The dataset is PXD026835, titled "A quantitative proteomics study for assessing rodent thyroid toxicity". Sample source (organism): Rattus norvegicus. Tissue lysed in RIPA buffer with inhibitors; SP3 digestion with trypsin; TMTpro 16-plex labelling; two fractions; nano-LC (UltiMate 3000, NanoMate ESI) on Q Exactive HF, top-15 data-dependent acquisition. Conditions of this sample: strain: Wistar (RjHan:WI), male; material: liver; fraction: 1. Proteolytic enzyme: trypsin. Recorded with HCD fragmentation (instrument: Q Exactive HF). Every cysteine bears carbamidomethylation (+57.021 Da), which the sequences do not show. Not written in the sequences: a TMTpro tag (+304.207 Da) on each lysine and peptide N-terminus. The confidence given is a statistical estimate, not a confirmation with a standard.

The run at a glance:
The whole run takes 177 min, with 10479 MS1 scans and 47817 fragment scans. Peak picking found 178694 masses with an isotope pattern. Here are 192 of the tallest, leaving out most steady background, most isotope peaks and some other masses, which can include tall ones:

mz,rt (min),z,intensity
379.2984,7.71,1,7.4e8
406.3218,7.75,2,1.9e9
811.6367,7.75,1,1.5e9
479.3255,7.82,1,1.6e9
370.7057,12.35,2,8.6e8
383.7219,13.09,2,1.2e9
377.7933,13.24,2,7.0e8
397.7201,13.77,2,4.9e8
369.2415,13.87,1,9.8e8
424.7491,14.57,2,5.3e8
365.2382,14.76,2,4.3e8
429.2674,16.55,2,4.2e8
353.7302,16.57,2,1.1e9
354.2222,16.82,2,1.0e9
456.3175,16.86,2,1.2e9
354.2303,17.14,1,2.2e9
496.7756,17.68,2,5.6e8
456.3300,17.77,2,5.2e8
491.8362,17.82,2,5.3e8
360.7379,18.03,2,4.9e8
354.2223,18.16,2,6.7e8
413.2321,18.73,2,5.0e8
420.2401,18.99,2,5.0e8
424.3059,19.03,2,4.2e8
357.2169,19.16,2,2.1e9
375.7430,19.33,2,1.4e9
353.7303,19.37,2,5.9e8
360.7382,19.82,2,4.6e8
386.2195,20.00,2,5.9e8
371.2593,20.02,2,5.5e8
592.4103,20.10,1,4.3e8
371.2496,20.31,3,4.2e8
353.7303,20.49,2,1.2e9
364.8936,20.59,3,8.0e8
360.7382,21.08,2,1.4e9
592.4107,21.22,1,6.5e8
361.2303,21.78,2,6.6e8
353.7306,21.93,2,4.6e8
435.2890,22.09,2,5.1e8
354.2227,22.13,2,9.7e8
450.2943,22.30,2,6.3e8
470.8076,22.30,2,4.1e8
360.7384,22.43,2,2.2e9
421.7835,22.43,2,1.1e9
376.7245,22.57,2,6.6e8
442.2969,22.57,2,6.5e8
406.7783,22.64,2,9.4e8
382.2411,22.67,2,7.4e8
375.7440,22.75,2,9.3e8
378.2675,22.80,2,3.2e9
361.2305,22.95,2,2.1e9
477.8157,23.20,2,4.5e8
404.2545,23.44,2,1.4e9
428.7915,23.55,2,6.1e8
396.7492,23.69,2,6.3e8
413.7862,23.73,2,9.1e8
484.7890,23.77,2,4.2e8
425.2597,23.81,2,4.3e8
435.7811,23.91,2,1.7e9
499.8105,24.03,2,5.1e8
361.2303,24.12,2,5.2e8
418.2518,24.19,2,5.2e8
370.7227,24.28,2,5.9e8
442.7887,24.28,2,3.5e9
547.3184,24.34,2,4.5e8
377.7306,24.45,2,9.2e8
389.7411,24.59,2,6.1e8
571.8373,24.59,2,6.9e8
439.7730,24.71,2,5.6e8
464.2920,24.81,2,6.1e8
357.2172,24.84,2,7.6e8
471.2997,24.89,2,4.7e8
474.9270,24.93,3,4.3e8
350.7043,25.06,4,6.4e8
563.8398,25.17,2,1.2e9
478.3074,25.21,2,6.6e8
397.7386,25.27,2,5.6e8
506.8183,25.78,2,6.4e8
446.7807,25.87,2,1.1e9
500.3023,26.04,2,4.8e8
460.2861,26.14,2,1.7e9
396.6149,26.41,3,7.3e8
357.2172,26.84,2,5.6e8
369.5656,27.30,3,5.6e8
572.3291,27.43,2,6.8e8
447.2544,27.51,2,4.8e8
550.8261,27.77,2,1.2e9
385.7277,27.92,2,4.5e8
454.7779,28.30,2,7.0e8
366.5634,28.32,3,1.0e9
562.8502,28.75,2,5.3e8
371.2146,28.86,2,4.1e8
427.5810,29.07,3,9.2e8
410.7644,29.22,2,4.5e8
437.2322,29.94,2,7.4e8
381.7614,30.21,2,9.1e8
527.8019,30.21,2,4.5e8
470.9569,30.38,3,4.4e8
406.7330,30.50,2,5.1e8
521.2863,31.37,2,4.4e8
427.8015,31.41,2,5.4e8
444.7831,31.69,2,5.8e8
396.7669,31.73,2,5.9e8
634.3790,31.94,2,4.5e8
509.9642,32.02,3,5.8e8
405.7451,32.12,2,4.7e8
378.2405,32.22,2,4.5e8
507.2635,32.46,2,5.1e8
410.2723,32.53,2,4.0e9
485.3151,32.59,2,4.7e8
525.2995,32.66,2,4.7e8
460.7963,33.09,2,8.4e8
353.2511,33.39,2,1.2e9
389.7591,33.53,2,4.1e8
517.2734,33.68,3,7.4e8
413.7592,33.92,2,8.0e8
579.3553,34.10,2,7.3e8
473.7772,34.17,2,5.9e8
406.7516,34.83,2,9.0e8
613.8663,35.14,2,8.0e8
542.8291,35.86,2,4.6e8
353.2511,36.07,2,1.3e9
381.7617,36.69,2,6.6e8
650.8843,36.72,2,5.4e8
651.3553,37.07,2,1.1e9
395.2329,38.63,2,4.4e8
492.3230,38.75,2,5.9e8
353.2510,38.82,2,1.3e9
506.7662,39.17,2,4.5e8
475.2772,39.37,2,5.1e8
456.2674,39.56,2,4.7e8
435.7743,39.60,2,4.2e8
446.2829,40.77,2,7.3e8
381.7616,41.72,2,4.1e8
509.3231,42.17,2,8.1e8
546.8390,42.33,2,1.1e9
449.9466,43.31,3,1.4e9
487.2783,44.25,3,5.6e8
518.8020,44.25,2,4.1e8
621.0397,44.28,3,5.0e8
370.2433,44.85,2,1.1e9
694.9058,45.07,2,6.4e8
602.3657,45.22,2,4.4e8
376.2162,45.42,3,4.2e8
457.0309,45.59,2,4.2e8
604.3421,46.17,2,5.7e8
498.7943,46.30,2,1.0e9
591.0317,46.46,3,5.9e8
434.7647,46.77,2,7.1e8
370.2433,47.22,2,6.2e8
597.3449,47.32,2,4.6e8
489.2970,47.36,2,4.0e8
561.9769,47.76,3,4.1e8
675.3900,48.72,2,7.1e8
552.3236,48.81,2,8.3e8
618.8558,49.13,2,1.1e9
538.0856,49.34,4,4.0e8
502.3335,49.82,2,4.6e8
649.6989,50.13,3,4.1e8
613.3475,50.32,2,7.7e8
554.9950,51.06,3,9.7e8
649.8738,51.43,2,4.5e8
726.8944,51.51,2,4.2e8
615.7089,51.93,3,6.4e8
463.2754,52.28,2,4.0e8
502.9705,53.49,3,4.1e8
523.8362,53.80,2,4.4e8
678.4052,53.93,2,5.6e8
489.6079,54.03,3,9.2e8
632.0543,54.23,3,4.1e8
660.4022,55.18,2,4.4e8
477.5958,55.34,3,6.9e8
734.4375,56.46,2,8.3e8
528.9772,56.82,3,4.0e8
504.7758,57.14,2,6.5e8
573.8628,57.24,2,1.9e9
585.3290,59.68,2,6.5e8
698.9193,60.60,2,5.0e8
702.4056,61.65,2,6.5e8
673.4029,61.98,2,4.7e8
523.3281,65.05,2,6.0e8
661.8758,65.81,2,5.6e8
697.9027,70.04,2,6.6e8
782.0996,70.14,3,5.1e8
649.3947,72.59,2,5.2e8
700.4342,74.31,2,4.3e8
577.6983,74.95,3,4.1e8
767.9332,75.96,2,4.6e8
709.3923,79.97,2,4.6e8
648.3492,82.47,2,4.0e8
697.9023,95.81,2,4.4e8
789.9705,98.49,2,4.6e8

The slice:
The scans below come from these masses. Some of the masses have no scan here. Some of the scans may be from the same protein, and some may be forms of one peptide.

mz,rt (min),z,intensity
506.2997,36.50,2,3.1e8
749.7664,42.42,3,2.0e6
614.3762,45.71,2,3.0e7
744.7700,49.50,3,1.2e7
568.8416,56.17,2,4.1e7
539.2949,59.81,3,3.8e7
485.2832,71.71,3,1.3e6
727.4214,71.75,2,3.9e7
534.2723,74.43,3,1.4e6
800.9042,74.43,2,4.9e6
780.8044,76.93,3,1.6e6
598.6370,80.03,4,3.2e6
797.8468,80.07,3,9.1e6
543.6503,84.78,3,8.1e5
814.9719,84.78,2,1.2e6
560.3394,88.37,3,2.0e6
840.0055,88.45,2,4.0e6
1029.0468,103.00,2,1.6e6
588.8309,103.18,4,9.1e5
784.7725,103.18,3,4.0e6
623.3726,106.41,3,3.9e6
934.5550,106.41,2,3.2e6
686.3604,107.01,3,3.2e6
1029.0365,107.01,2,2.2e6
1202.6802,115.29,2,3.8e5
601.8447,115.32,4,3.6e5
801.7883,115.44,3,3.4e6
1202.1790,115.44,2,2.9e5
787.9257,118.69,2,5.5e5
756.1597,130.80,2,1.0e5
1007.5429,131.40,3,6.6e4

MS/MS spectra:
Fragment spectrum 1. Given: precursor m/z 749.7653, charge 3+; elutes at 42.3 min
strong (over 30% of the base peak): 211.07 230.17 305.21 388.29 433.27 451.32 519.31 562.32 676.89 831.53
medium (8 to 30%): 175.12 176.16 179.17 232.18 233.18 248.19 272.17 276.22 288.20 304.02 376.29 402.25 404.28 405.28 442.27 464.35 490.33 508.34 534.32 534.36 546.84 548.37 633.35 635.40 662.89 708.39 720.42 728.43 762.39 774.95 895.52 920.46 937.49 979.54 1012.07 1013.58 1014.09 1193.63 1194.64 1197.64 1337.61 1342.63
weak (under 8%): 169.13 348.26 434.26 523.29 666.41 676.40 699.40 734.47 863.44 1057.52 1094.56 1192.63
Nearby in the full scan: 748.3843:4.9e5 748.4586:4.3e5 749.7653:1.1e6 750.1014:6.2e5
Peptide call: QEAETGKPVTM[+15.9949]K
Estimated confidence: near certain, 99%
Alternatives: -
Source protein: Cytochrome P450 3A2 (Cyp3a2, P05183) (or a close relative)
Labelled peaks:
451.32	y(1) +K
699.40	y(3) +TM[+15.9949]
895.52	y(5) +PV
433.27	b(1) +Q
562.32	b(2) +E
633.35	b(3) +A
762.39	b(4) +E
863.44	b(5) +T
920.46	b(6) +G
676.89	b(7) 2+ +K
774.95	b(9) 2+ +PV
534.36	y(2)-CH4SO
635.40	y(3)-CH4SO
734.47	y(4)-CH4SO
831.53	y(5)-CH4SO
405.28	a(1)
534.32	a(2)
728.43	parent-CH4SO 3+
720.42	internal ETGK
305.21	cleaved tag

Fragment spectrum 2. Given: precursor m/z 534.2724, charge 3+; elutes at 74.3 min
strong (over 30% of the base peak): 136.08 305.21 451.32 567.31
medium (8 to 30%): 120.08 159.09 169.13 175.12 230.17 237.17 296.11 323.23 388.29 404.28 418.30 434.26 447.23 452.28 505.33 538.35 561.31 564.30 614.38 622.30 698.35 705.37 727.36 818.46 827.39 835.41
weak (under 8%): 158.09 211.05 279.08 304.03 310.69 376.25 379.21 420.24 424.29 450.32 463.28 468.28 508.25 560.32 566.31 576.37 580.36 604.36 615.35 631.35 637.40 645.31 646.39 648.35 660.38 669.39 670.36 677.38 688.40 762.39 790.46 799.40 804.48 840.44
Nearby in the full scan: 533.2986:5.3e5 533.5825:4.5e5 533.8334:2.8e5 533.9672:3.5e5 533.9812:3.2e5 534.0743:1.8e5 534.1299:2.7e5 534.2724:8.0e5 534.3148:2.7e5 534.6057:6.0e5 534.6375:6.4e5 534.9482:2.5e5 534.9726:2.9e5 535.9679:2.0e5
Peptide call: FDMECYK
Estimated confidence: near certain, 98%
Alternatives: -
Source protein: Cytochrome P450 3A2 (Cyp3a2, P05183)
Labelled peaks:
451.32	y(1) +K
614.38	y(2) +Y
452.28	b(1) +F
567.31	b(2) +D
698.35	b(3) +M
827.39	b(4) +E
424.29	a(1)
670.36	a(3)
799.40	a(4)
120.08	imm. F
136.08	imm. Y
305.21	cleaved tag

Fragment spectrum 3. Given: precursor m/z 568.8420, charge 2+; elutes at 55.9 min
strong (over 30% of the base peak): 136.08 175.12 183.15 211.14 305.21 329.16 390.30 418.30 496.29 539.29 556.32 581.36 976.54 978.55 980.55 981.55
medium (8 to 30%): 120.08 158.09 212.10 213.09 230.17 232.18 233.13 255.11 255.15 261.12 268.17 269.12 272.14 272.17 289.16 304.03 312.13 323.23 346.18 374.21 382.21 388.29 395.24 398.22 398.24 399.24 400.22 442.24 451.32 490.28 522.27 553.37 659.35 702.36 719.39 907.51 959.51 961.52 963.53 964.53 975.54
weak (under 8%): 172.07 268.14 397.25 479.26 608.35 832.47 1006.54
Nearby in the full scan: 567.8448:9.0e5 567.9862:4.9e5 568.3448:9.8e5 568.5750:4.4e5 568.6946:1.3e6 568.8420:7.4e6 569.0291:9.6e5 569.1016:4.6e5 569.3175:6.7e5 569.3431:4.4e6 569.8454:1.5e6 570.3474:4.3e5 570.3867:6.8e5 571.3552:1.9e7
Peptide call: LYPIGNR
Estimated confidence: near certain, 98%
Alternatives: -
Source protein: Cytochrome P450 3A2 (Cyp3a2, P05183) (or a close relative)
Labelled peaks:
175.12	y(1) +R
289.16	y(2) +N
346.18	y(3) +G
556.32	y(5) +PI
719.39	y(6) +Y
418.30	b(1) +L
581.36	b(2) +Y
158.09	y(1)-NH3
272.14	y(2)-NH3
329.16	y(3)-NH3
442.24	y(4)-NH3
539.29	y(5)-NH3
702.36	y(6)-NH3
390.30	a(1)
553.37	a(2)
172.07	internal GN
183.15	internal PI-CO
211.14	internal PI
233.13	internal YP-CO
261.12	internal YP
268.17	internal PIG
374.21	internal YPI
382.21	internal PIGN
136.08	imm. Y
305.21	cleaved tag

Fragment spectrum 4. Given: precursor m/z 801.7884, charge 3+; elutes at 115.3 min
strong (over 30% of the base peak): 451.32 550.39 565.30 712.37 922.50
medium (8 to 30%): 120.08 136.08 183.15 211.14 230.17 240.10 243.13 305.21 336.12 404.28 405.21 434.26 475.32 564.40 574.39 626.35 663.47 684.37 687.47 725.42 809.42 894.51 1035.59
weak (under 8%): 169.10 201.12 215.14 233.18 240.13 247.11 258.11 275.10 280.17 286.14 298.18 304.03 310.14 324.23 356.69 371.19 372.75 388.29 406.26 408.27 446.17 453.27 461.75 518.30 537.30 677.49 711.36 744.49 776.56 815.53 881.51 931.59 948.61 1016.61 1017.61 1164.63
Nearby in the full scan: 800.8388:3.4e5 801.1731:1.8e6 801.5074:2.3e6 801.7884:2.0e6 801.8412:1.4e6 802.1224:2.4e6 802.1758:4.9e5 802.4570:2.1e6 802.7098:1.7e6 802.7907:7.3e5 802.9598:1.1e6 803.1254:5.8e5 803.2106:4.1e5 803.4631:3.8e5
Peptide call: EMFPIIEQYGDILVK
Estimated confidence: near certain, 99%
Alternatives: -
Source protein: Cytochrome P450 3A2 (Cyp3a2, P05183) (or a close relative)
Labelled peaks:
451.32	y(1) +K
550.39	y(2) +V
663.47	y(3) +L
776.56	y(4) +I
948.61	y(6) +GD
434.26	b(1) +E
565.30	b(2) +M
712.37	b(3) +F
809.42	b(4) +P
922.50	b(5) +I
1035.59	b(6) +I
1164.63	b(7) +E
406.26	a(1)
537.30	a(2)
684.37	a(3)
894.51	a(5)
183.15	internal PI-CO
211.14	internal PI
215.14	internal IE-CO
240.10	internal EQ-H2O
243.13	internal IE
258.11	internal EQ
286.14	internal GDI
324.23	internal PII
336.12	internal YGD
371.19	internal IEQ
453.27	internal PIIE
120.08	imm. F
136.08	imm. Y
305.21	cleaved tag
Looks chimeric with: SYAVVGVPPDIMGIGPAYAIPAALQK (4+, m/z 802.46): b(3) 626.35, b(4) 725.42, b(6) 881.51, y(6) 931.59

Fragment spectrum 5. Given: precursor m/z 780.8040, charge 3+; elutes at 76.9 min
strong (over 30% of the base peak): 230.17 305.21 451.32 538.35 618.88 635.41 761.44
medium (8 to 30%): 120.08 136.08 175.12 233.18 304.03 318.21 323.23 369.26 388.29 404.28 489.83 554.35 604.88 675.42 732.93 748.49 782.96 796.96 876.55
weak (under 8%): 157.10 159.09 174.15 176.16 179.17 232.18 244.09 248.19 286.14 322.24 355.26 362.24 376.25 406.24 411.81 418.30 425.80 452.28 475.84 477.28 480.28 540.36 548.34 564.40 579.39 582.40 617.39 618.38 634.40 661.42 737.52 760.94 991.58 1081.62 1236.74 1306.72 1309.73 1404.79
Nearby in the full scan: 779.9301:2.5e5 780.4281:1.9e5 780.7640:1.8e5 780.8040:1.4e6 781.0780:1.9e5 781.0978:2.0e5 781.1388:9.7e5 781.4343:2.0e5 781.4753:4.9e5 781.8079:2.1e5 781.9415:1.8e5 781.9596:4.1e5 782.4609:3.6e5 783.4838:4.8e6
Peptide call: KLQEEIDGALPSK
Estimated confidence: near certain, 99%
Alternatives: -
Source protein: Cytochrome P450 3A2 (Cyp3a2, P05183)
Labelled peaks:
451.32	y(1) +K
538.35	y(2) +S
635.41	y(3) +P
318.21	y(3) 2+
748.49	y(4) +L
876.55	y(6) +GA
991.58	y(7) +D
737.52	b(1) +K
369.26	b(1) 2+
425.80	b(2) 2+ +L
489.83	b(3) 2+ +Q
554.35	b(4) 2+ +E
1236.74	b(5) +E
618.88	b(5) 2+
675.42	b(6) 2+ +I
732.93	b(7) 2+ +D
761.44	b(8) 2+ +G
796.96	b(9) 2+ +A
617.39	y(3)-H2O
618.38	y(3)-NH3
244.09	internal DGA
286.14	internal IDG
305.21	cleaved tag

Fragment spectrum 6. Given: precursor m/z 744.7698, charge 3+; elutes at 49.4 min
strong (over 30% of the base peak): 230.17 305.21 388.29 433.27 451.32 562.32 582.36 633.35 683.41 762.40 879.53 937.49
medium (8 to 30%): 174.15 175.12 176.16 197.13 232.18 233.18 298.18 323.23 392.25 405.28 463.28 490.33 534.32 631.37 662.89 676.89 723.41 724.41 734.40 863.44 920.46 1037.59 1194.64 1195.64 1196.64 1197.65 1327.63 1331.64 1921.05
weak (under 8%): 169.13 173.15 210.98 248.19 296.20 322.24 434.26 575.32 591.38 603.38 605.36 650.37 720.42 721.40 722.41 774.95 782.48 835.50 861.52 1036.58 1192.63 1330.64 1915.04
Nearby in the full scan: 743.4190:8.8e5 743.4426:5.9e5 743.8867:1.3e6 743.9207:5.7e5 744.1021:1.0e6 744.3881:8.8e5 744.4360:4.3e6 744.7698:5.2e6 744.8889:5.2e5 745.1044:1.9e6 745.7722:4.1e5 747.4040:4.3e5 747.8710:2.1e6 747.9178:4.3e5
Peptide call: QEAETGKPVTMK via the M+1 peak
Estimated confidence: near certain, 99%
Alternatives: -
Source protein: Cytochrome P450 3A2 (Cyp3a2, P05183) (or a close relative)
Labelled peaks:
451.32	y(1) +K
582.36	y(2) +M
683.41	y(3) +T
782.48	y(4) +V
879.53	y(5) +P
835.50	y(10) 2+
433.27	b(1) +Q
562.32	b(2) +E
633.35	b(3) +A
762.40	b(4) +E
863.44	b(5) +T
920.46	b(6) +G
676.89	b(7) 2+ +K
774.95	b(9) 2+ +PV
861.52	y(5)-H2O
405.28	a(1)
534.32	a(2)
605.36	a(3)
734.40	a(4)
169.13	internal PV-CO
197.13	internal PV
298.18	internal PVT
490.33	internal GK
591.38	internal TGK
720.42	internal ETGK
305.21	cleaved tag

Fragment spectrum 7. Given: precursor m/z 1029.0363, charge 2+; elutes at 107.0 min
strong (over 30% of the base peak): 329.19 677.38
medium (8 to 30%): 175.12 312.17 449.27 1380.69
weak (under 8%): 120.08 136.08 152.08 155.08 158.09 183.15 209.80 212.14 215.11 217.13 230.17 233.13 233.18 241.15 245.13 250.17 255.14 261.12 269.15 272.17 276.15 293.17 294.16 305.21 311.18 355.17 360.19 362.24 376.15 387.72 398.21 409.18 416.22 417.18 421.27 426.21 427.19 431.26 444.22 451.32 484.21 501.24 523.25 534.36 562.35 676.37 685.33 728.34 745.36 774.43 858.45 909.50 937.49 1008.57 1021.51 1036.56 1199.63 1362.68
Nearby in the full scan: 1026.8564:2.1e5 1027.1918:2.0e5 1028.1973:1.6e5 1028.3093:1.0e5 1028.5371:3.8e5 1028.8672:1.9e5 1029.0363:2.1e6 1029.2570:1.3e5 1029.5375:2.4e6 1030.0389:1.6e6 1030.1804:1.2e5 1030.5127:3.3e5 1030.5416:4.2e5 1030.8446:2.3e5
Peptide call: GSIDPYVYLPFGN[+0.9840]GPR
Estimated confidence: near certain, 99%
Alternatives: -
Source protein: Cytochrome P450 3A2 (Cyp3a2, P05183) (or a close relative)
Labelled peaks:
175.12	y(1) +R
272.17	y(2) +P
329.19	y(3) +G
444.22	y(4) +N[+0.9840]
501.24	y(5) +G
745.36	y(7) +PF
858.45	y(8) +L
1021.51	y(9) +Y
1380.69	y(12) +PYV
362.24	b(1) +G
449.27	b(2) +S
562.35	b(3) +I
677.38	b(4) +D
774.43	b(5) +P
937.49	b(6) +Y
1036.56	b(7) +V
1199.63	b(8) +Y
158.09	y(1)-NH3
255.14	y(2)-NH3
311.18	y(3)-H2O
312.17	y(3)-NH3
426.21	y(4)-H2O
427.19	y(4)-NH3
484.21	y(5)-NH3
728.34	y(7)-NH3
431.26	b(2)-H2O
421.27	a(2)
534.36	a(3)
909.50	a(6)
1008.57	a(7)
155.08	internal GP
217.13	internal PF-CO
233.13	internal PY-CO
245.13	internal PF
261.12	internal PY
360.19	internal PYV
376.15	internal DPY
417.18	internal PFGN[+0.9840]
523.25	internal PYVY
120.08	imm. F
136.08	imm. Y
305.21	cleaved tag

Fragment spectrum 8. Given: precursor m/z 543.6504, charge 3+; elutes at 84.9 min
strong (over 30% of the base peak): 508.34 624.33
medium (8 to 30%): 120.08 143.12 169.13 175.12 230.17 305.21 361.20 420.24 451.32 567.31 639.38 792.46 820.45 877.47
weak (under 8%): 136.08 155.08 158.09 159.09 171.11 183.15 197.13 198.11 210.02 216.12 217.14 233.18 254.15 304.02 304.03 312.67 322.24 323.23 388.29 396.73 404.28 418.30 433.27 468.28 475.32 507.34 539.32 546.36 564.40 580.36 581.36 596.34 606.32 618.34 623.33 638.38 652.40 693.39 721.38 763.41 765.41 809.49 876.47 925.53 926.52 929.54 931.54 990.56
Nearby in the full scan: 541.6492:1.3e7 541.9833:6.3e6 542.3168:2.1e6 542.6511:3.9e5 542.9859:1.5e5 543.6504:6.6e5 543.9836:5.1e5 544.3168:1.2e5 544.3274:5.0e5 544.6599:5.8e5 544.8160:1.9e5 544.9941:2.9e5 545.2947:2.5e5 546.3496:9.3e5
Peptide call: DFGPVGIMGK
Estimated confidence: near certain, 99%
Alternatives: -
Source protein: Cytochrome P450 3A2 (Cyp3a2, P05183) (or a close relative)
Labelled peaks:
451.32	y(1) +K
508.34	y(2) +G
639.38	y(3) +M
809.49	y(5) +GI
420.24	b(1) +D
567.31	b(2) +F
624.33	b(3) +G
721.38	b(4) +P
820.45	b(5) +V
877.47	b(6) +G
990.56	b(7) +I
792.46	y(5)-NH3
396.73	y(5)-NH3 2+
606.32	b(3)-H2O
539.32	a(2)
596.34	a(3)
693.39	a(4)
143.12	internal GI-CO
155.08	internal GP
169.13	internal PV-CO
171.11	internal GI
197.13	internal PV
254.15	internal GPV
120.08	imm. F
305.21	cleaved tag

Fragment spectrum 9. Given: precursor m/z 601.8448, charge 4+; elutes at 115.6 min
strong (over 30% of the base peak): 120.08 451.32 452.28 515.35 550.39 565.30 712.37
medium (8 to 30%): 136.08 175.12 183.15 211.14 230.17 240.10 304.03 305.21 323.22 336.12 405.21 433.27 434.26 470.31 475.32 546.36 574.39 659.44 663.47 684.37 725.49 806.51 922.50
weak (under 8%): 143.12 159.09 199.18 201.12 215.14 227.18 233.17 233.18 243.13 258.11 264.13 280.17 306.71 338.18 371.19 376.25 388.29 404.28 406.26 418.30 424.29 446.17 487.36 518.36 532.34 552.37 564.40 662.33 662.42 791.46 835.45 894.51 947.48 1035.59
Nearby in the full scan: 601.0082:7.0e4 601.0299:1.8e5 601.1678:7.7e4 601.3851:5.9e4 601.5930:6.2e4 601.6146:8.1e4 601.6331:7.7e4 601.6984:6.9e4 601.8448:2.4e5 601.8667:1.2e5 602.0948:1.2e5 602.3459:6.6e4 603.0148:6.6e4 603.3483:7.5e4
Peptide call: EMFPIIEQYGDILVK via the M+1 peak
Estimated confidence: near certain, 99%
Alternatives: -
Source protein: Cytochrome P450 3A2 (Cyp3a2, P05183) (or a close relative)
Labelled peaks:
451.32	y(1) +K
550.39	y(2) +V
663.47	y(3) +L
434.26	b(1) +E
565.30	b(2) +M
712.37	b(3) +F
922.50	b(5) +PI
1035.59	b(6) +I
406.26	a(1)
684.37	a(3)
894.51	a(5)
183.15	internal PI-CO
199.18	internal II-CO
211.14	internal PI
215.14	internal IE-CO
227.18	internal II
240.10	internal EQ-H2O
243.13	internal IE
258.11	internal EQ
336.12	internal YGD
371.19	internal IEQ
120.08	imm. F
136.08	imm. Y
305.21	cleaved tag

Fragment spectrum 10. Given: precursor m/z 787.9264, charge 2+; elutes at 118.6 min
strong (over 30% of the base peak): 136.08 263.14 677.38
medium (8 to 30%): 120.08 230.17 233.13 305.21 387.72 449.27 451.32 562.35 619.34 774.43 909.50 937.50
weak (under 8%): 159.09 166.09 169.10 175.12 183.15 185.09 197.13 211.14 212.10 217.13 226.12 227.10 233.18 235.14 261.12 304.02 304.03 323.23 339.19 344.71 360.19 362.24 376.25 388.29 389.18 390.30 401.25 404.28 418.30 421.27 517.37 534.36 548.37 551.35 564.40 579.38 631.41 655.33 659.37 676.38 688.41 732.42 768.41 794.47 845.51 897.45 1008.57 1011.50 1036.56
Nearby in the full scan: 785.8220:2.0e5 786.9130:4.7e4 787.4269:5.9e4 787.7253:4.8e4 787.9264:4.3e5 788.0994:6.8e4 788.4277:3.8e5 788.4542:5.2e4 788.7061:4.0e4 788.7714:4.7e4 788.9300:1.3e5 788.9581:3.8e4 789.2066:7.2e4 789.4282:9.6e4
Compared with scan 7, this peptide measures about 482.22 Da lighter. Shared peaks include scan 7's b(1), b(2), b(3), b(4), b(5), b(6) and b(7). Shifted by that mass: scan 7's y(7) to 263.14 (y(2) here).
Peptide call: GSIDPYVYLPF
Estimated confidence: near certain, 99%
Alternatives: -
Source protein: Cytochrome P450 3A2 (Cyp3a2, P05183) (or a close relative)
Labelled peaks:
166.09	y(1) +F
263.14	y(2) +P
362.24	b(1) +G
449.27	b(2) +S
562.35	b(3) +I
677.38	b(4) +D
774.43	b(5) +P
937.50	b(6) +Y
1036.56	b(7) +V
659.37	b(4)-H2O
421.27	a(2)
534.36	a(3)
909.50	a(6)
1008.57	a(7)
183.15	internal LP-CO
211.14	internal LP
233.13	internal PY-CO
261.12	internal PY
360.19	internal PYV
120.08	imm. F
136.08	imm. Y
305.21	cleaved tag

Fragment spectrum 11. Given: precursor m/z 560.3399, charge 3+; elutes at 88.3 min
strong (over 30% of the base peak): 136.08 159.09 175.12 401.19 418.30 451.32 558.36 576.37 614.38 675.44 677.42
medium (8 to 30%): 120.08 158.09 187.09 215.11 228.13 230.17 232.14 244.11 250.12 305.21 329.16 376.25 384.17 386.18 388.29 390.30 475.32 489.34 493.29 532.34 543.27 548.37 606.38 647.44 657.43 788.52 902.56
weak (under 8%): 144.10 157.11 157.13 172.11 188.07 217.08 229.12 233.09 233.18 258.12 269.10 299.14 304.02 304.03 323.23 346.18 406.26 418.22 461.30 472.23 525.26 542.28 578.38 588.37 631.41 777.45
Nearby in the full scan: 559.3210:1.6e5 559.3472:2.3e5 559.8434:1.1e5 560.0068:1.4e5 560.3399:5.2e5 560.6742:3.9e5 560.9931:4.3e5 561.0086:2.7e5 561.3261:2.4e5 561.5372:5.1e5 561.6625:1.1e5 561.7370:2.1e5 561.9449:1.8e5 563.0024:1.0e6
Peptide call: LGTVLNYYK
Estimated confidence: near certain, 99%
Alternatives: -
Source protein: Cytochrome P450 3A2 (Cyp3a2, P05183)
Labelled peaks:
451.32	y(1) +K
614.38	y(2) +Y
777.45	y(3) +Y
418.30	b(1) +L
475.32	b(2) +G
576.37	b(3) +T
675.44	b(4) +V
788.52	b(5) +L
902.56	b(6) +N
558.36	b(3)-H2O
657.43	b(4)-H2O
390.30	a(1)
548.37	a(3)
647.44	a(4)
228.13	internal LN
136.08	imm. Y
305.21	cleaved tag

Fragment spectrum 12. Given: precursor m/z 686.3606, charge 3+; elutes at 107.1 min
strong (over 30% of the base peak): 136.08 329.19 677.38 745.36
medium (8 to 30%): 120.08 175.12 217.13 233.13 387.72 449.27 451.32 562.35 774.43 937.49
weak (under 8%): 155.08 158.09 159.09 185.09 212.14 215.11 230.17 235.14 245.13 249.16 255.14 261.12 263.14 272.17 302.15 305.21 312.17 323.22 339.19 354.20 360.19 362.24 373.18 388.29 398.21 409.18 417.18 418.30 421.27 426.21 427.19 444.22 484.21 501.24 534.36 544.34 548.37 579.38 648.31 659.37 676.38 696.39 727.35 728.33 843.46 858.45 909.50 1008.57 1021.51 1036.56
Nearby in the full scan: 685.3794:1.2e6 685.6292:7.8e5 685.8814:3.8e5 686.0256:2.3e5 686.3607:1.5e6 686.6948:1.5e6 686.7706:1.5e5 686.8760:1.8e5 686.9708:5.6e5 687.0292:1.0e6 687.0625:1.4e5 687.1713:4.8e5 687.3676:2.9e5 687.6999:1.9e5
The same neutral mass as scan 7, in a different charge state and at about the same time. The peaks in common include scan 7's y(1), y(2), y(3), y(4), y(5), y(7), y(8) and y(9).
Peptide call: GSIDPYVYLPFGN[+0.9840]GPR
Estimated confidence: near certain, 99%
Alternatives: -
Source protein: Cytochrome P450 3A2 (Cyp3a2, P05183) (or a close relative)
Labelled peaks:
175.12	y(1) +R
272.17	y(2) +P
329.19	y(3) +G
444.22	y(4) +N[+0.9840]
501.24	y(5) +G
648.31	y(6) +F
745.36	y(7) +P
373.18	y(7) 2+
858.45	y(8) +L
1021.51	y(9) +Y
362.24	b(1) +G
449.27	b(2) +S
562.35	b(3) +I
677.38	b(4) +D
774.43	b(5) +P
937.49	b(6) +Y
1036.56	b(7) +V
158.09	y(1)-NH3
255.14	y(2)-NH3
312.17	y(3)-NH3
426.21	y(4)-H2O
427.19	y(4)-NH3
484.21	y(5)-NH3
728.33	y(7)-NH3
544.34	b(3)-H2O
659.37	b(4)-H2O
421.27	a(2)
534.36	a(3)
909.50	a(6)
1008.57	a(7)
155.08	internal GP
217.13	internal PF-CO
233.13	internal PY-CO
235.14	internal YV-CO
245.13	internal PF
261.12	internal PY
263.14	internal YV
302.15	internal PFG
360.19	internal PYV
417.18	internal PFGN[+0.9840]
120.08	imm. F
136.08	imm. Y
305.21	cleaved tag

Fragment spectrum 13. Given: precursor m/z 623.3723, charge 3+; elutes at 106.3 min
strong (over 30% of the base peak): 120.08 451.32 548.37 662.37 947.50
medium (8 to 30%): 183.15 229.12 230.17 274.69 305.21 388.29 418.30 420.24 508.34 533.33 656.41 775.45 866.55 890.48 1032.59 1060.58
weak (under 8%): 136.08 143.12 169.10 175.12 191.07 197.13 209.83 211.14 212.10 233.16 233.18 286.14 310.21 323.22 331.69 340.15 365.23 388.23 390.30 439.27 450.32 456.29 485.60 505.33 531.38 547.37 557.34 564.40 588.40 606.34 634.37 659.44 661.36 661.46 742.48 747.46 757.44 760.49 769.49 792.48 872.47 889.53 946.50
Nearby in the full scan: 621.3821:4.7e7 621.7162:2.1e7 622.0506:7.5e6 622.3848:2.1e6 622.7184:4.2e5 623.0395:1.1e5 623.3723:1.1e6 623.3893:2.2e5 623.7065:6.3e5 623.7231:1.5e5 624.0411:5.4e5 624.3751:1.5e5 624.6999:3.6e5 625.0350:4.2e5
Peptide call: DIELDGLFIPK
Estimated confidence: near certain, 99%
Alternatives: -
Source protein: Cytochrome P450 3A2 (Cyp3a2, P05183)
Labelled peaks:
451.32	y(1) +K
548.37	y(2) +P
274.69	y(2) 2+
661.46	y(3) +I
420.24	b(1) +D
533.33	b(2) +I
662.37	b(3) +E
775.45	b(4) +L
890.48	b(5) +D
947.50	b(6) +G
1060.58	b(7) +L
757.44	b(4)-H2O
872.47	b(5)-H2O
505.33	a(2)
634.37	a(3)
747.46	a(4)
1032.59	a(7)
183.15	internal IP-CO
211.14	internal IP
229.12	internal LD
286.14	internal LDG
120.08	imm. F
305.21	cleaved tag

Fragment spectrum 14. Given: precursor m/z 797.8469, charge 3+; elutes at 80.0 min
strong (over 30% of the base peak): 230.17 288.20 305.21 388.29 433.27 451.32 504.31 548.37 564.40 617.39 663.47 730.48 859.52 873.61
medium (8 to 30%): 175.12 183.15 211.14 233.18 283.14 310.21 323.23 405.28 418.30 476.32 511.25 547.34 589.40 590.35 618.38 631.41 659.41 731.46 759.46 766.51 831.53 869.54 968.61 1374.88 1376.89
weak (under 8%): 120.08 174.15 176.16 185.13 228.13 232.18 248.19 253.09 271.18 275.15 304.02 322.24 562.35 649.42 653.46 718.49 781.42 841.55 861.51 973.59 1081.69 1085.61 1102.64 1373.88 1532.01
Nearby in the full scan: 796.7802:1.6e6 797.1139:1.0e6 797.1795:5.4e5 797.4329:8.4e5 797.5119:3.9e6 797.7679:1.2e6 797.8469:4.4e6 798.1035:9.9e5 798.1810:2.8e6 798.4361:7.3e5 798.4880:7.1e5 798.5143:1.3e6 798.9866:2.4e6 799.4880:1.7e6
Peptide call: QAILEPEKPIVLK via the M+1 peak
Estimated confidence: near certain, 99%
Alternatives: -
Source protein: Cytochrome P450 3A2 (Cyp3a2, P05183)
Labelled peaks:
451.32	y(1) +K
564.40	y(2) +L
663.47	y(3) +V
873.61	y(5) +PI
653.46	y(6) 2+ +K
1532.01	y(8) +PE
766.51	y(8) 2+
433.27	b(1) +Q
504.31	b(2) +A
617.39	b(3) +I
730.48	b(4) +L
859.52	b(5) +E
1085.61	b(7) +PE
759.46	b(8) 2+ +K
405.28	a(1)
476.32	a(2)
589.40	a(3)
831.53	a(5)
183.15	internal PI-CO
185.13	internal AI
211.14	internal PI
310.21	internal PIV
562.35	internal EK
659.41	internal PEK
869.54	internal PEKPI
968.61	internal PEKPIV
305.21	cleaved tag

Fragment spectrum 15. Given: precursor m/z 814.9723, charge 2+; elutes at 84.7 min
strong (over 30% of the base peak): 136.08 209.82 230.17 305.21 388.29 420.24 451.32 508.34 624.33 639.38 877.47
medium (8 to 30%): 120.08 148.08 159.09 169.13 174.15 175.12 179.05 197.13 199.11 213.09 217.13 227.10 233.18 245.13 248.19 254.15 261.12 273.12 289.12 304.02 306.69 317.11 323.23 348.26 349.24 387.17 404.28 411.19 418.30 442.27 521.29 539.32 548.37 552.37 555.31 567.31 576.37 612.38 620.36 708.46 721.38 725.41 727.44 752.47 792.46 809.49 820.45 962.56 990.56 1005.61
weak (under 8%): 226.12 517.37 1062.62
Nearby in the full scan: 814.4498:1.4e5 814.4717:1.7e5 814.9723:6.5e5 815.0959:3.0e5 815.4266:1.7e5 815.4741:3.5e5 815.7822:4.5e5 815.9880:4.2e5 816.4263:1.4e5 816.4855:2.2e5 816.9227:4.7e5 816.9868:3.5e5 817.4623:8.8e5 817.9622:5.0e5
The same neutral mass as scan 8, in a different charge state and at about the same time. The peaks in common include that scan's b(4), b(5), b(6), b(7), y(1), y(2), y(3) and y(5).
Peptide call: DFGPVGIMGK
Estimated confidence: near certain, 99%
Alternatives: -
Source protein: Cytochrome P450 3A2 (Cyp3a2, P05183) (or a close relative)
Labelled peaks:
451.32	y(1) +K
508.34	y(2) +G
639.38	y(3) +M
752.47	y(4) +I
809.49	y(5) +G
1005.61	y(7) +PV
1062.62	y(8) +G
420.24	b(1) +D
567.31	b(2) +F
624.33	b(3) +G
721.38	b(4) +P
820.45	b(5) +V
877.47	b(6) +G
990.56	b(7) +I
792.46	y(5)-NH3
539.32	a(2)
962.56	a(7)
254.15	internal GPV
120.08	imm. F
305.21	cleaved tag

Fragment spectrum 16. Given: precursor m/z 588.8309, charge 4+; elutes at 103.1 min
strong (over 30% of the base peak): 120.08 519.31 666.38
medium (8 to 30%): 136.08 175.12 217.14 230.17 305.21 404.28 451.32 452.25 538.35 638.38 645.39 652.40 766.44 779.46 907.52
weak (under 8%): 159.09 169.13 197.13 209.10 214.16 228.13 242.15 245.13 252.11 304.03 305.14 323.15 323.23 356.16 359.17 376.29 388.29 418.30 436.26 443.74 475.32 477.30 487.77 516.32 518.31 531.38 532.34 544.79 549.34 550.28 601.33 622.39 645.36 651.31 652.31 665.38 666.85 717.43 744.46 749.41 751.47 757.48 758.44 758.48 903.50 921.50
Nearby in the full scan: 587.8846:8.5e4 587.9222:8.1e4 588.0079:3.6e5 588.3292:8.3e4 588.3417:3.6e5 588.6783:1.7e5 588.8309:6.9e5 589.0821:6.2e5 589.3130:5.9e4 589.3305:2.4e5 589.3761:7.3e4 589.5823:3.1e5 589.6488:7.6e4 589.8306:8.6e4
Peptide call: VDFLQLMLNAHNNSK
Estimated confidence: near certain, 99%
Alternatives: -
Source protein: Cytochrome P450 3A2 (Cyp3a2, P05183)
Labelled peaks:
451.32	y(1) +K
538.35	y(2) +S
652.40	y(3) +N
766.44	y(4) +N
903.50	y(5) +H
452.25	y(5) 2+
487.77	y(6) 2+ +A
544.79	y(7) 2+ +N
601.33	y(8) 2+ +L
666.85	y(9) 2+ +M
404.28	b(1) +V
519.31	b(2) +D
666.38	b(3) +F
779.46	b(4) +L
907.52	b(5) +Q
749.41	y(4)-NH3
443.74	y(5)-NH3 2+
376.29	a(1)
638.38	a(3)
751.47	a(4)
209.10	internal AH
214.16	internal LQ-CO
217.14	internal LM-CO
228.13	internal LN
242.15	internal LQ
245.13	internal LM
252.11	internal HN
323.15	internal NAH
359.17	internal MLN
120.08	imm. F
305.21	cleaved tag

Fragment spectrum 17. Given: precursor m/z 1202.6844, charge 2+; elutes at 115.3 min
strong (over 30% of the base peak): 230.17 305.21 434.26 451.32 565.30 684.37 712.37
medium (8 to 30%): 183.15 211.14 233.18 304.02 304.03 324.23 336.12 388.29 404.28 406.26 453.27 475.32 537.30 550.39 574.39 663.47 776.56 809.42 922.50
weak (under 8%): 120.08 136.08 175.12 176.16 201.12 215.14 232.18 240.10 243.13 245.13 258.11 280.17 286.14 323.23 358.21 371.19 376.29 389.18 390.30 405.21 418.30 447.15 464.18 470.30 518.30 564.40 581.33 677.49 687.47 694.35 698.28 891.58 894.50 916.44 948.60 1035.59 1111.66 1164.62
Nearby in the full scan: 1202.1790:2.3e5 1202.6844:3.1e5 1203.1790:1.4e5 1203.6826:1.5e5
Peptide call: EMFPIIEQYGDILVK via the M+1 peak
Estimated confidence: near certain, 99%
Alternatives: -
Source protein: Cytochrome P450 3A2 (Cyp3a2, P05183) (or a close relative)
Labelled peaks:
451.32	y(1) +K
550.39	y(2) +V
663.47	y(3) +L
776.56	y(4) +I
891.58	y(5) +D
948.60	y(6) +G
1111.66	y(7) +Y
434.26	b(1) +E
565.30	b(2) +M
712.37	b(3) +F
809.42	b(4) +P
922.50	b(5) +I
1035.59	b(6) +I
1164.62	b(7) +E
694.35	b(3)-H2O
406.26	a(1)
537.30	a(2)
684.37	a(3)
894.50	a(5)
183.15	internal PI-CO
211.14	internal PI
215.14	internal IE-CO
240.10	internal EQ-H2O
243.13	internal IE
245.13	internal FP
258.11	internal EQ
286.14	internal GDI
324.23	internal PII
336.12	internal YGD
358.21	internal FPI
371.19	internal IEQ
453.27	internal PIIE
464.18	internal QYGD
581.33	internal PIIEQ
120.08	imm. F
136.08	imm. Y
305.21	cleaved tag

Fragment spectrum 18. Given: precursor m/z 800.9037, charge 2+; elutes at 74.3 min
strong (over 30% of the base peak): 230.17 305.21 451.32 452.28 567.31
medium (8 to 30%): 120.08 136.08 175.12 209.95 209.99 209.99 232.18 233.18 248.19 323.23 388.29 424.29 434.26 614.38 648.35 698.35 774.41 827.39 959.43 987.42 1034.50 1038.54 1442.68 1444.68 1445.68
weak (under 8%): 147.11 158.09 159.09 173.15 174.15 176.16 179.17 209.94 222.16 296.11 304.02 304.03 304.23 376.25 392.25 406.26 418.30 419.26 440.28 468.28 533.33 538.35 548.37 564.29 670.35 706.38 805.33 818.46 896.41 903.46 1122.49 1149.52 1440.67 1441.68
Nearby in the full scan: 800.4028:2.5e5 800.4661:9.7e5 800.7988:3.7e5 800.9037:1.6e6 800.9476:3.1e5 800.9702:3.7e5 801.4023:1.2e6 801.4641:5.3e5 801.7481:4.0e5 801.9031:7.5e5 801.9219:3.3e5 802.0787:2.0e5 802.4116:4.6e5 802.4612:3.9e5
The same neutral mass as scan 2, in a different charge state and at about the same time. The peaks in common include that scan's b(1), b(2), b(3), b(4), y(1) and y(2).
Peptide call: FDMECYK
Estimated confidence: near certain, 99%
Alternatives: -
Source protein: Cytochrome P450 3A2 (Cyp3a2, P05183)
Labelled peaks:
451.32	y(1) +K
614.38	y(2) +Y
774.41	y(3) +C
903.46	y(4) +E
1034.50	y(5) +M
1149.52	y(6) +D
452.28	b(1) +F
567.31	b(2) +D
698.35	b(3) +M
827.39	b(4) +E
987.42	b(5) +C
424.29	a(1)
670.35	a(3)
959.43	a(5)
120.08	imm. F
136.08	imm. Y
305.21	cleaved tag

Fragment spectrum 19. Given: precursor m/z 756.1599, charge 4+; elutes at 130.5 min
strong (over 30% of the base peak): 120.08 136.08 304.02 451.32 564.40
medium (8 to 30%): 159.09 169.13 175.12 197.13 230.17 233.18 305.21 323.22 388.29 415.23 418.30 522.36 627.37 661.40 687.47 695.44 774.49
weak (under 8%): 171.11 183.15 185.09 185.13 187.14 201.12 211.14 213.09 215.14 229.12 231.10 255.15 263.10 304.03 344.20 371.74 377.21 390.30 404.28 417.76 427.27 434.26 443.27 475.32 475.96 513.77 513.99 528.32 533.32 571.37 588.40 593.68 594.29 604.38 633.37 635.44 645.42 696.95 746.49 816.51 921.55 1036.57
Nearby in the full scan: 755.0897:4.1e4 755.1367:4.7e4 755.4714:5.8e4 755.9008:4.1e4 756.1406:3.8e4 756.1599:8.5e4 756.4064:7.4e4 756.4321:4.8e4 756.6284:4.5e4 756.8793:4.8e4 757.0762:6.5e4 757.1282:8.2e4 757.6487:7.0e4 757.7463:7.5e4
Peptide call: IWGLFDGQTPVFAIMDTEMIK via the M+1 peak
Estimated confidence: very likely, 90%
Alternatives: -
Source protein: Cytochrome P450 3A2 (Cyp3a2, P05183)
Labelled peaks:
451.32	y(1) +K
564.40	y(2) +I
695.44	y(3) +M
418.30	b(1) +I
604.38	b(2) +W
661.40	b(3) +G
774.49	b(4) +L
921.55	b(5) +F
1036.57	b(6) +D
390.30	a(1)
746.49	a(4)
169.13	internal PV-CO
171.11	internal GL
185.13	internal AI
197.13	internal PV
213.09	internal TE-H2O
231.10	internal TE
263.10	internal FD
344.20	internal PVF
415.23	internal PVFA
528.32	internal PVFAI
120.08	imm. F
159.09	imm. W
305.21	cleaved tag

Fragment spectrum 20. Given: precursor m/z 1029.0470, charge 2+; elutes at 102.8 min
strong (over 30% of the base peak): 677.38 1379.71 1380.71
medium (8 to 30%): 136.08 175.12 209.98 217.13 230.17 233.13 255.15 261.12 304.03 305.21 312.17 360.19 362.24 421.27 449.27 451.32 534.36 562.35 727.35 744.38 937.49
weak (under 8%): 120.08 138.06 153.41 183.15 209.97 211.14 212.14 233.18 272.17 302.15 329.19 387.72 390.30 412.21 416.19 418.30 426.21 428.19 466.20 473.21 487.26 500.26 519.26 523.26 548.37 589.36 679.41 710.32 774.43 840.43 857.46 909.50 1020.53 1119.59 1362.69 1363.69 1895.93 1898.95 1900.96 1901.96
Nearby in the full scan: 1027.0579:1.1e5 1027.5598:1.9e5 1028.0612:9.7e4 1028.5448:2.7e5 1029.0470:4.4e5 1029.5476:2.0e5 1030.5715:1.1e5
Peptide call: GSIDPYVYLPFGNGPR via the M+1 peak
Estimated confidence: near certain, 99%
Alternatives: -
Source protein: Cytochrome P450 3A2 (Cyp3a2, P05183) (or a close relative)
Labelled peaks:
175.12	y(1) +R
272.17	y(2) +P
329.19	y(3) +G
500.26	y(5) +GN
744.38	y(7) +PF
857.46	y(8) +L
1020.53	y(9) +Y
1119.59	y(10) +V
1379.71	y(12) +PY
362.24	b(1) +G
449.27	b(2) +S
562.35	b(3) +I
677.38	b(4) +D
774.43	b(5) +P
937.49	b(6) +Y
255.15	y(2)-NH3
312.17	y(3)-NH3
426.21	y(4)-NH3
727.35	y(7)-NH3
840.43	y(8)-NH3
1362.69	y(12)-NH3
421.27	a(2)
534.36	a(3)
909.50	a(6)
183.15	internal LP-CO
211.14	internal LP
233.13	internal PY-CO
261.12	internal PY
302.15	internal PFG
360.19	internal PYV
416.19	internal PFGN
473.21	internal PFGNG
523.26	internal PYVY
120.08	imm. F
136.08	imm. Y
305.21	cleaved tag
1363.69	y(12)-NH3 isotope
1380.71	y(12) isotope

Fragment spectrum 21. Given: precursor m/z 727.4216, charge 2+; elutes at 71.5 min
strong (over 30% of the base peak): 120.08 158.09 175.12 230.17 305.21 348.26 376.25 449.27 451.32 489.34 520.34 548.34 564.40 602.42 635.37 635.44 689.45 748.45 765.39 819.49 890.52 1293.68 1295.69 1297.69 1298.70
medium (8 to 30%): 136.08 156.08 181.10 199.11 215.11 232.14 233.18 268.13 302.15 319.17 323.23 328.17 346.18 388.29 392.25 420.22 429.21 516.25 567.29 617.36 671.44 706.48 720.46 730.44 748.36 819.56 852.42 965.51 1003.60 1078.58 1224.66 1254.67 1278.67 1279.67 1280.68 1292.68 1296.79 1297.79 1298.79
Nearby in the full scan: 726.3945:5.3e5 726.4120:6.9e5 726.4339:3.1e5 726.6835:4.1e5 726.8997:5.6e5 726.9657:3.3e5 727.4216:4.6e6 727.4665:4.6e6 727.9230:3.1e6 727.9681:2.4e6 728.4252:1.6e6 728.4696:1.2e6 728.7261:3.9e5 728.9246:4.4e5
Peptide call: ALLSPTFTSGR
Estimated confidence: near certain, 99%
Alternatives: -
Source protein: Cytochrome P450 3A2 (Cyp3a2, P05183) (or a close relative)
Labelled peaks:
175.12	y(1) +R
232.14	y(2) +G
319.17	y(3) +S
420.22	y(4) +T
567.29	y(5) +F
765.39	y(7) +PT
852.42	y(8) +S
965.51	y(9) +L
376.25	b(1) +A
489.34	b(2) +L
602.42	b(3) +L
689.45	b(4) +S
158.09	y(1)-NH3
215.11	y(2)-NH3
302.15	y(3)-NH3
748.36	y(7)-NH3
671.44	b(4)-H2O
348.26	a(1)
328.17	internal PTF-H2O
346.18	internal PTF
120.08	imm. F
305.21	cleaved tag

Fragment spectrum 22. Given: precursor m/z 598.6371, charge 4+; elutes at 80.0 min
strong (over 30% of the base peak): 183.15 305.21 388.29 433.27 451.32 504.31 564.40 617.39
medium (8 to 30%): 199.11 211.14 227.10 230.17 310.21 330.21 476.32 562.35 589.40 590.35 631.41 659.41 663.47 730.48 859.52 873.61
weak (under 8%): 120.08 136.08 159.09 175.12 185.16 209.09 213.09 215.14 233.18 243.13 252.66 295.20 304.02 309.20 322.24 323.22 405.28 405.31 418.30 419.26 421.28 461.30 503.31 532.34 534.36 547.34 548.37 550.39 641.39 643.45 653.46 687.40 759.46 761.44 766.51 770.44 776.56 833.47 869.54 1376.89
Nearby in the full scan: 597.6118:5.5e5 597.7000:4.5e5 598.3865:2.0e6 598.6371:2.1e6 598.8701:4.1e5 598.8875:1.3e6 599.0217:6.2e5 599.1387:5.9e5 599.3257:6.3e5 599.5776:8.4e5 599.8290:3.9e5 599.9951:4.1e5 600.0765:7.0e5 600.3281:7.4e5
Peptide call: QAILEPEKPIVLK via the M+1 peak
Estimated confidence: near certain, 99%
Alternatives: -
Source protein: Cytochrome P450 3A2 (Cyp3a2, P05183)
Labelled peaks:
451.32	y(1) +K
564.40	y(2) +L
663.47	y(3) +V
776.56	y(4) +I
873.61	y(5) +P
653.46	y(6) 2+ +K
766.51	y(8) 2+ +PE
433.27	b(1) +Q
504.31	b(2) +A
617.39	b(3) +I
730.48	b(4) +L
859.52	b(5) +E
759.46	b(8) 2+ +PEK
405.28	a(1)
476.32	a(2)
589.40	a(3)
183.15	internal PI-CO
199.11	internal EP-CO
209.09	internal EP-H2O
211.14	internal PI
215.14	internal LE-CO
227.10	internal EP
243.13	internal LE
310.21	internal PIV
534.36	internal EK-CO
562.35	internal EK
641.39	internal PEK-H2O
643.45	internal KPI
659.41	internal PEK
869.54	internal PEKPI
305.21	cleaved tag

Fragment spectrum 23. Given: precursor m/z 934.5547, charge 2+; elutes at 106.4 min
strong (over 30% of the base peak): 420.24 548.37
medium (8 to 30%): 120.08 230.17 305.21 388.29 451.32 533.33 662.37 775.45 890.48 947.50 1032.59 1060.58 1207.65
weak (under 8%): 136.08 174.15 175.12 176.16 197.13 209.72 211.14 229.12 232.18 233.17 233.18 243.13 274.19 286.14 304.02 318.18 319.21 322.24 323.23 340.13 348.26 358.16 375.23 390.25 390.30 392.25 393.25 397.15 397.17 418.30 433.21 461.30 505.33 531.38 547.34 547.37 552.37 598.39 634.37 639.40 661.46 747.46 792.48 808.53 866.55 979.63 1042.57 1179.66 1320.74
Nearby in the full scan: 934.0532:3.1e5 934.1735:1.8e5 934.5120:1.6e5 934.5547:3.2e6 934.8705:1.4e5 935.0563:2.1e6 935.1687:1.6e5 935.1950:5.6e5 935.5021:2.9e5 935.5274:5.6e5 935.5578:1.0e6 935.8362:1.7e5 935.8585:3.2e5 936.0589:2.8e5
The same neutral mass as scan 13, at another charge and at about the same time. Shared peaks include that scan's b(3), b(4), b(5), b(6), b(7), y(1), y(2) and y(3).
Peptide call: DIELDGLFIPK
Estimated confidence: near certain, 99%
Alternatives: -
Source protein: Cytochrome P450 3A2 (Cyp3a2, P05183)
Labelled peaks:
451.32	y(1) +K
548.37	y(2) +P
661.46	y(3) +I
808.53	y(4) +F
461.30	y(5) 2+ +L
420.24	b(1) +D
533.33	b(2) +I
662.37	b(3) +E
775.45	b(4) +L
890.48	b(5) +D
947.50	b(6) +G
1060.58	b(7) +L
1207.65	b(8) +F
1320.74	b(9) +I
1042.57	b(7)-H2O
392.25	a(1)
505.33	a(2)
634.37	a(3)
747.46	a(4)
1032.59	a(7)
1179.66	a(8)
211.14	internal IP
229.12	internal LD
243.13	internal IE
286.14	internal LDG
318.18	internal GLF
358.16	internal ELD
433.21	internal DGLF
120.08	imm. F
305.21	cleaved tag

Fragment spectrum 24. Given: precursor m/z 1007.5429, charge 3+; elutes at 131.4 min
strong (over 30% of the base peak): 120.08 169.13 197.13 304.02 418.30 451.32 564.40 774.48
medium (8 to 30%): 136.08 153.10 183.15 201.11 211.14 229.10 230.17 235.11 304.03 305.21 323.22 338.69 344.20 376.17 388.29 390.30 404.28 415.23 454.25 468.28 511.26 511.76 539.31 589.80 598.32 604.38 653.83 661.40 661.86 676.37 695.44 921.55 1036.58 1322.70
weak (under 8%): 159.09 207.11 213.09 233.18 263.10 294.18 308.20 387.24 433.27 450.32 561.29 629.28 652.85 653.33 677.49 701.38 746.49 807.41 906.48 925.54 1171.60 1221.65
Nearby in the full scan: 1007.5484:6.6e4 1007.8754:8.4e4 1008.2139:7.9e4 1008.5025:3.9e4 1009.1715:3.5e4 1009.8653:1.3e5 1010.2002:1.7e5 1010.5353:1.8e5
Peptide call: IWGLFDGQTPVFAIMDTEMIK
Estimated confidence: near certain, 99%
Alternatives: -
Source protein: Cytochrome P450 3A2 (Cyp3a2, P05183)
Labelled peaks:
451.32	y(1) +K
564.40	y(2) +I
695.44	y(3) +M
925.54	y(5) +TE
1171.60	y(7) +MD
418.30	b(1) +I
604.38	b(2) +W
661.40	b(3) +G
774.48	b(4) +L
921.55	b(5) +F
1036.58	b(6) +D
1221.65	b(8) +GQ
1322.70	b(9) +T
390.30	a(1)
746.49	a(4)
344.20	internal PVF
415.23	internal PVFA
120.08	imm. F
159.09	imm. W
305.21	cleaved tag

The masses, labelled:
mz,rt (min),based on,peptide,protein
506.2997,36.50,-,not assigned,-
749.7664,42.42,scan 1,QEAETGKPVTM[+15.9949]K,Cyp3a2 (or a close relative)
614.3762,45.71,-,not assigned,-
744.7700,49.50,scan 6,QEAETGKPVTMK via the M+1 peak,Cyp3a2 (or a close relative)
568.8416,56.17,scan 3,LYPIGNR,Cyp3a2 (or a close relative)
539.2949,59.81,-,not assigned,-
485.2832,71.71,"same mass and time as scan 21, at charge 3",ALLSPTFTSGR,Cyp3a2 (or a close relative)
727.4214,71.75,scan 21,ALLSPTFTSGR,Cyp3a2 (or a close relative)
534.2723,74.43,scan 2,FDMECYK,Cyp3a2
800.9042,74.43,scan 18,FDMECYK,Cyp3a2
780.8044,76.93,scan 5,KLQEEIDGALPSK,Cyp3a2
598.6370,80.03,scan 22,QAILEPEKPIVLK via the M+1 peak,Cyp3a2
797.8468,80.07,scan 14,QAILEPEKPIVLK via the M+1 peak,Cyp3a2
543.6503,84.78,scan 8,DFGPVGIMGK,Cyp3a2 (or a close relative)
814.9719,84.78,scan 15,DFGPVGIMGK,Cyp3a2 (or a close relative)
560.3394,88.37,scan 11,LGTVLNYYK,Cyp3a2
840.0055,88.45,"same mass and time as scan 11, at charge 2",LGTVLNYYK,Cyp3a2
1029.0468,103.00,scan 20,GSIDPYVYLPFGNGPR via the M+1 peak,Cyp3a2 (or a close relative)
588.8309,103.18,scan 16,VDFLQLMLNAHNNSK,Cyp3a2
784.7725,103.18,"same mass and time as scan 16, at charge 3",VDFLQLMLNAHNNSK,Cyp3a2
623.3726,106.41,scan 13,DIELDGLFIPK,Cyp3a2
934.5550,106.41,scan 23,DIELDGLFIPK,Cyp3a2
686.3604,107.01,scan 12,GSIDPYVYLPFGN[+0.9840]GPR,Cyp3a2 (or a close relative)
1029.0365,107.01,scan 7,GSIDPYVYLPFGN[+0.9840]GPR,Cyp3a2 (or a close relative)
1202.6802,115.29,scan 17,EMFPIIEQYGDILVK via the M+1 peak,Cyp3a2 (or a close relative)
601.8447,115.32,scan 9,EMFPIIEQYGDILVK via the M+1 peak,Cyp3a2 (or a close relative)
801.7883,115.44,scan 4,EMFPIIEQYGDILVK,Cyp3a2 (or a close relative)
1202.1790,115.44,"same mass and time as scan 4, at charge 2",EMFPIIEQYGDILVK,Cyp3a2 (or a close relative)
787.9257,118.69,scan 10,GSIDPYVYLPF,Cyp3a2 (or a close relative)
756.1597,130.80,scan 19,IWGLFDGQTPVFAIMDTEMIK via the M+1 peak,Cyp3a2
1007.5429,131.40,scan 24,IWGLFDGQTPVFAIMDTEMIK,Cyp3a2

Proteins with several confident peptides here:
- Scans 1, 2, 3, 4, 5, 6, 7, 8, 9, 10, 11, 12, 13, 14, 15, 16, 17, 18, 19, 20, 21, 22, 23 and 24: 14 peptides of Cytochrome P450 3A2 (Cyp3a2, P05183). These scans cover residues 47-55, 60-66, 71-91, 107-116, 131-141, 144-158, 162-173, 269-283, 331-343, 367-373, 381-391, 426-441 and 481-493 of its 504 residues. 7 of the peptides could also come from a close relative.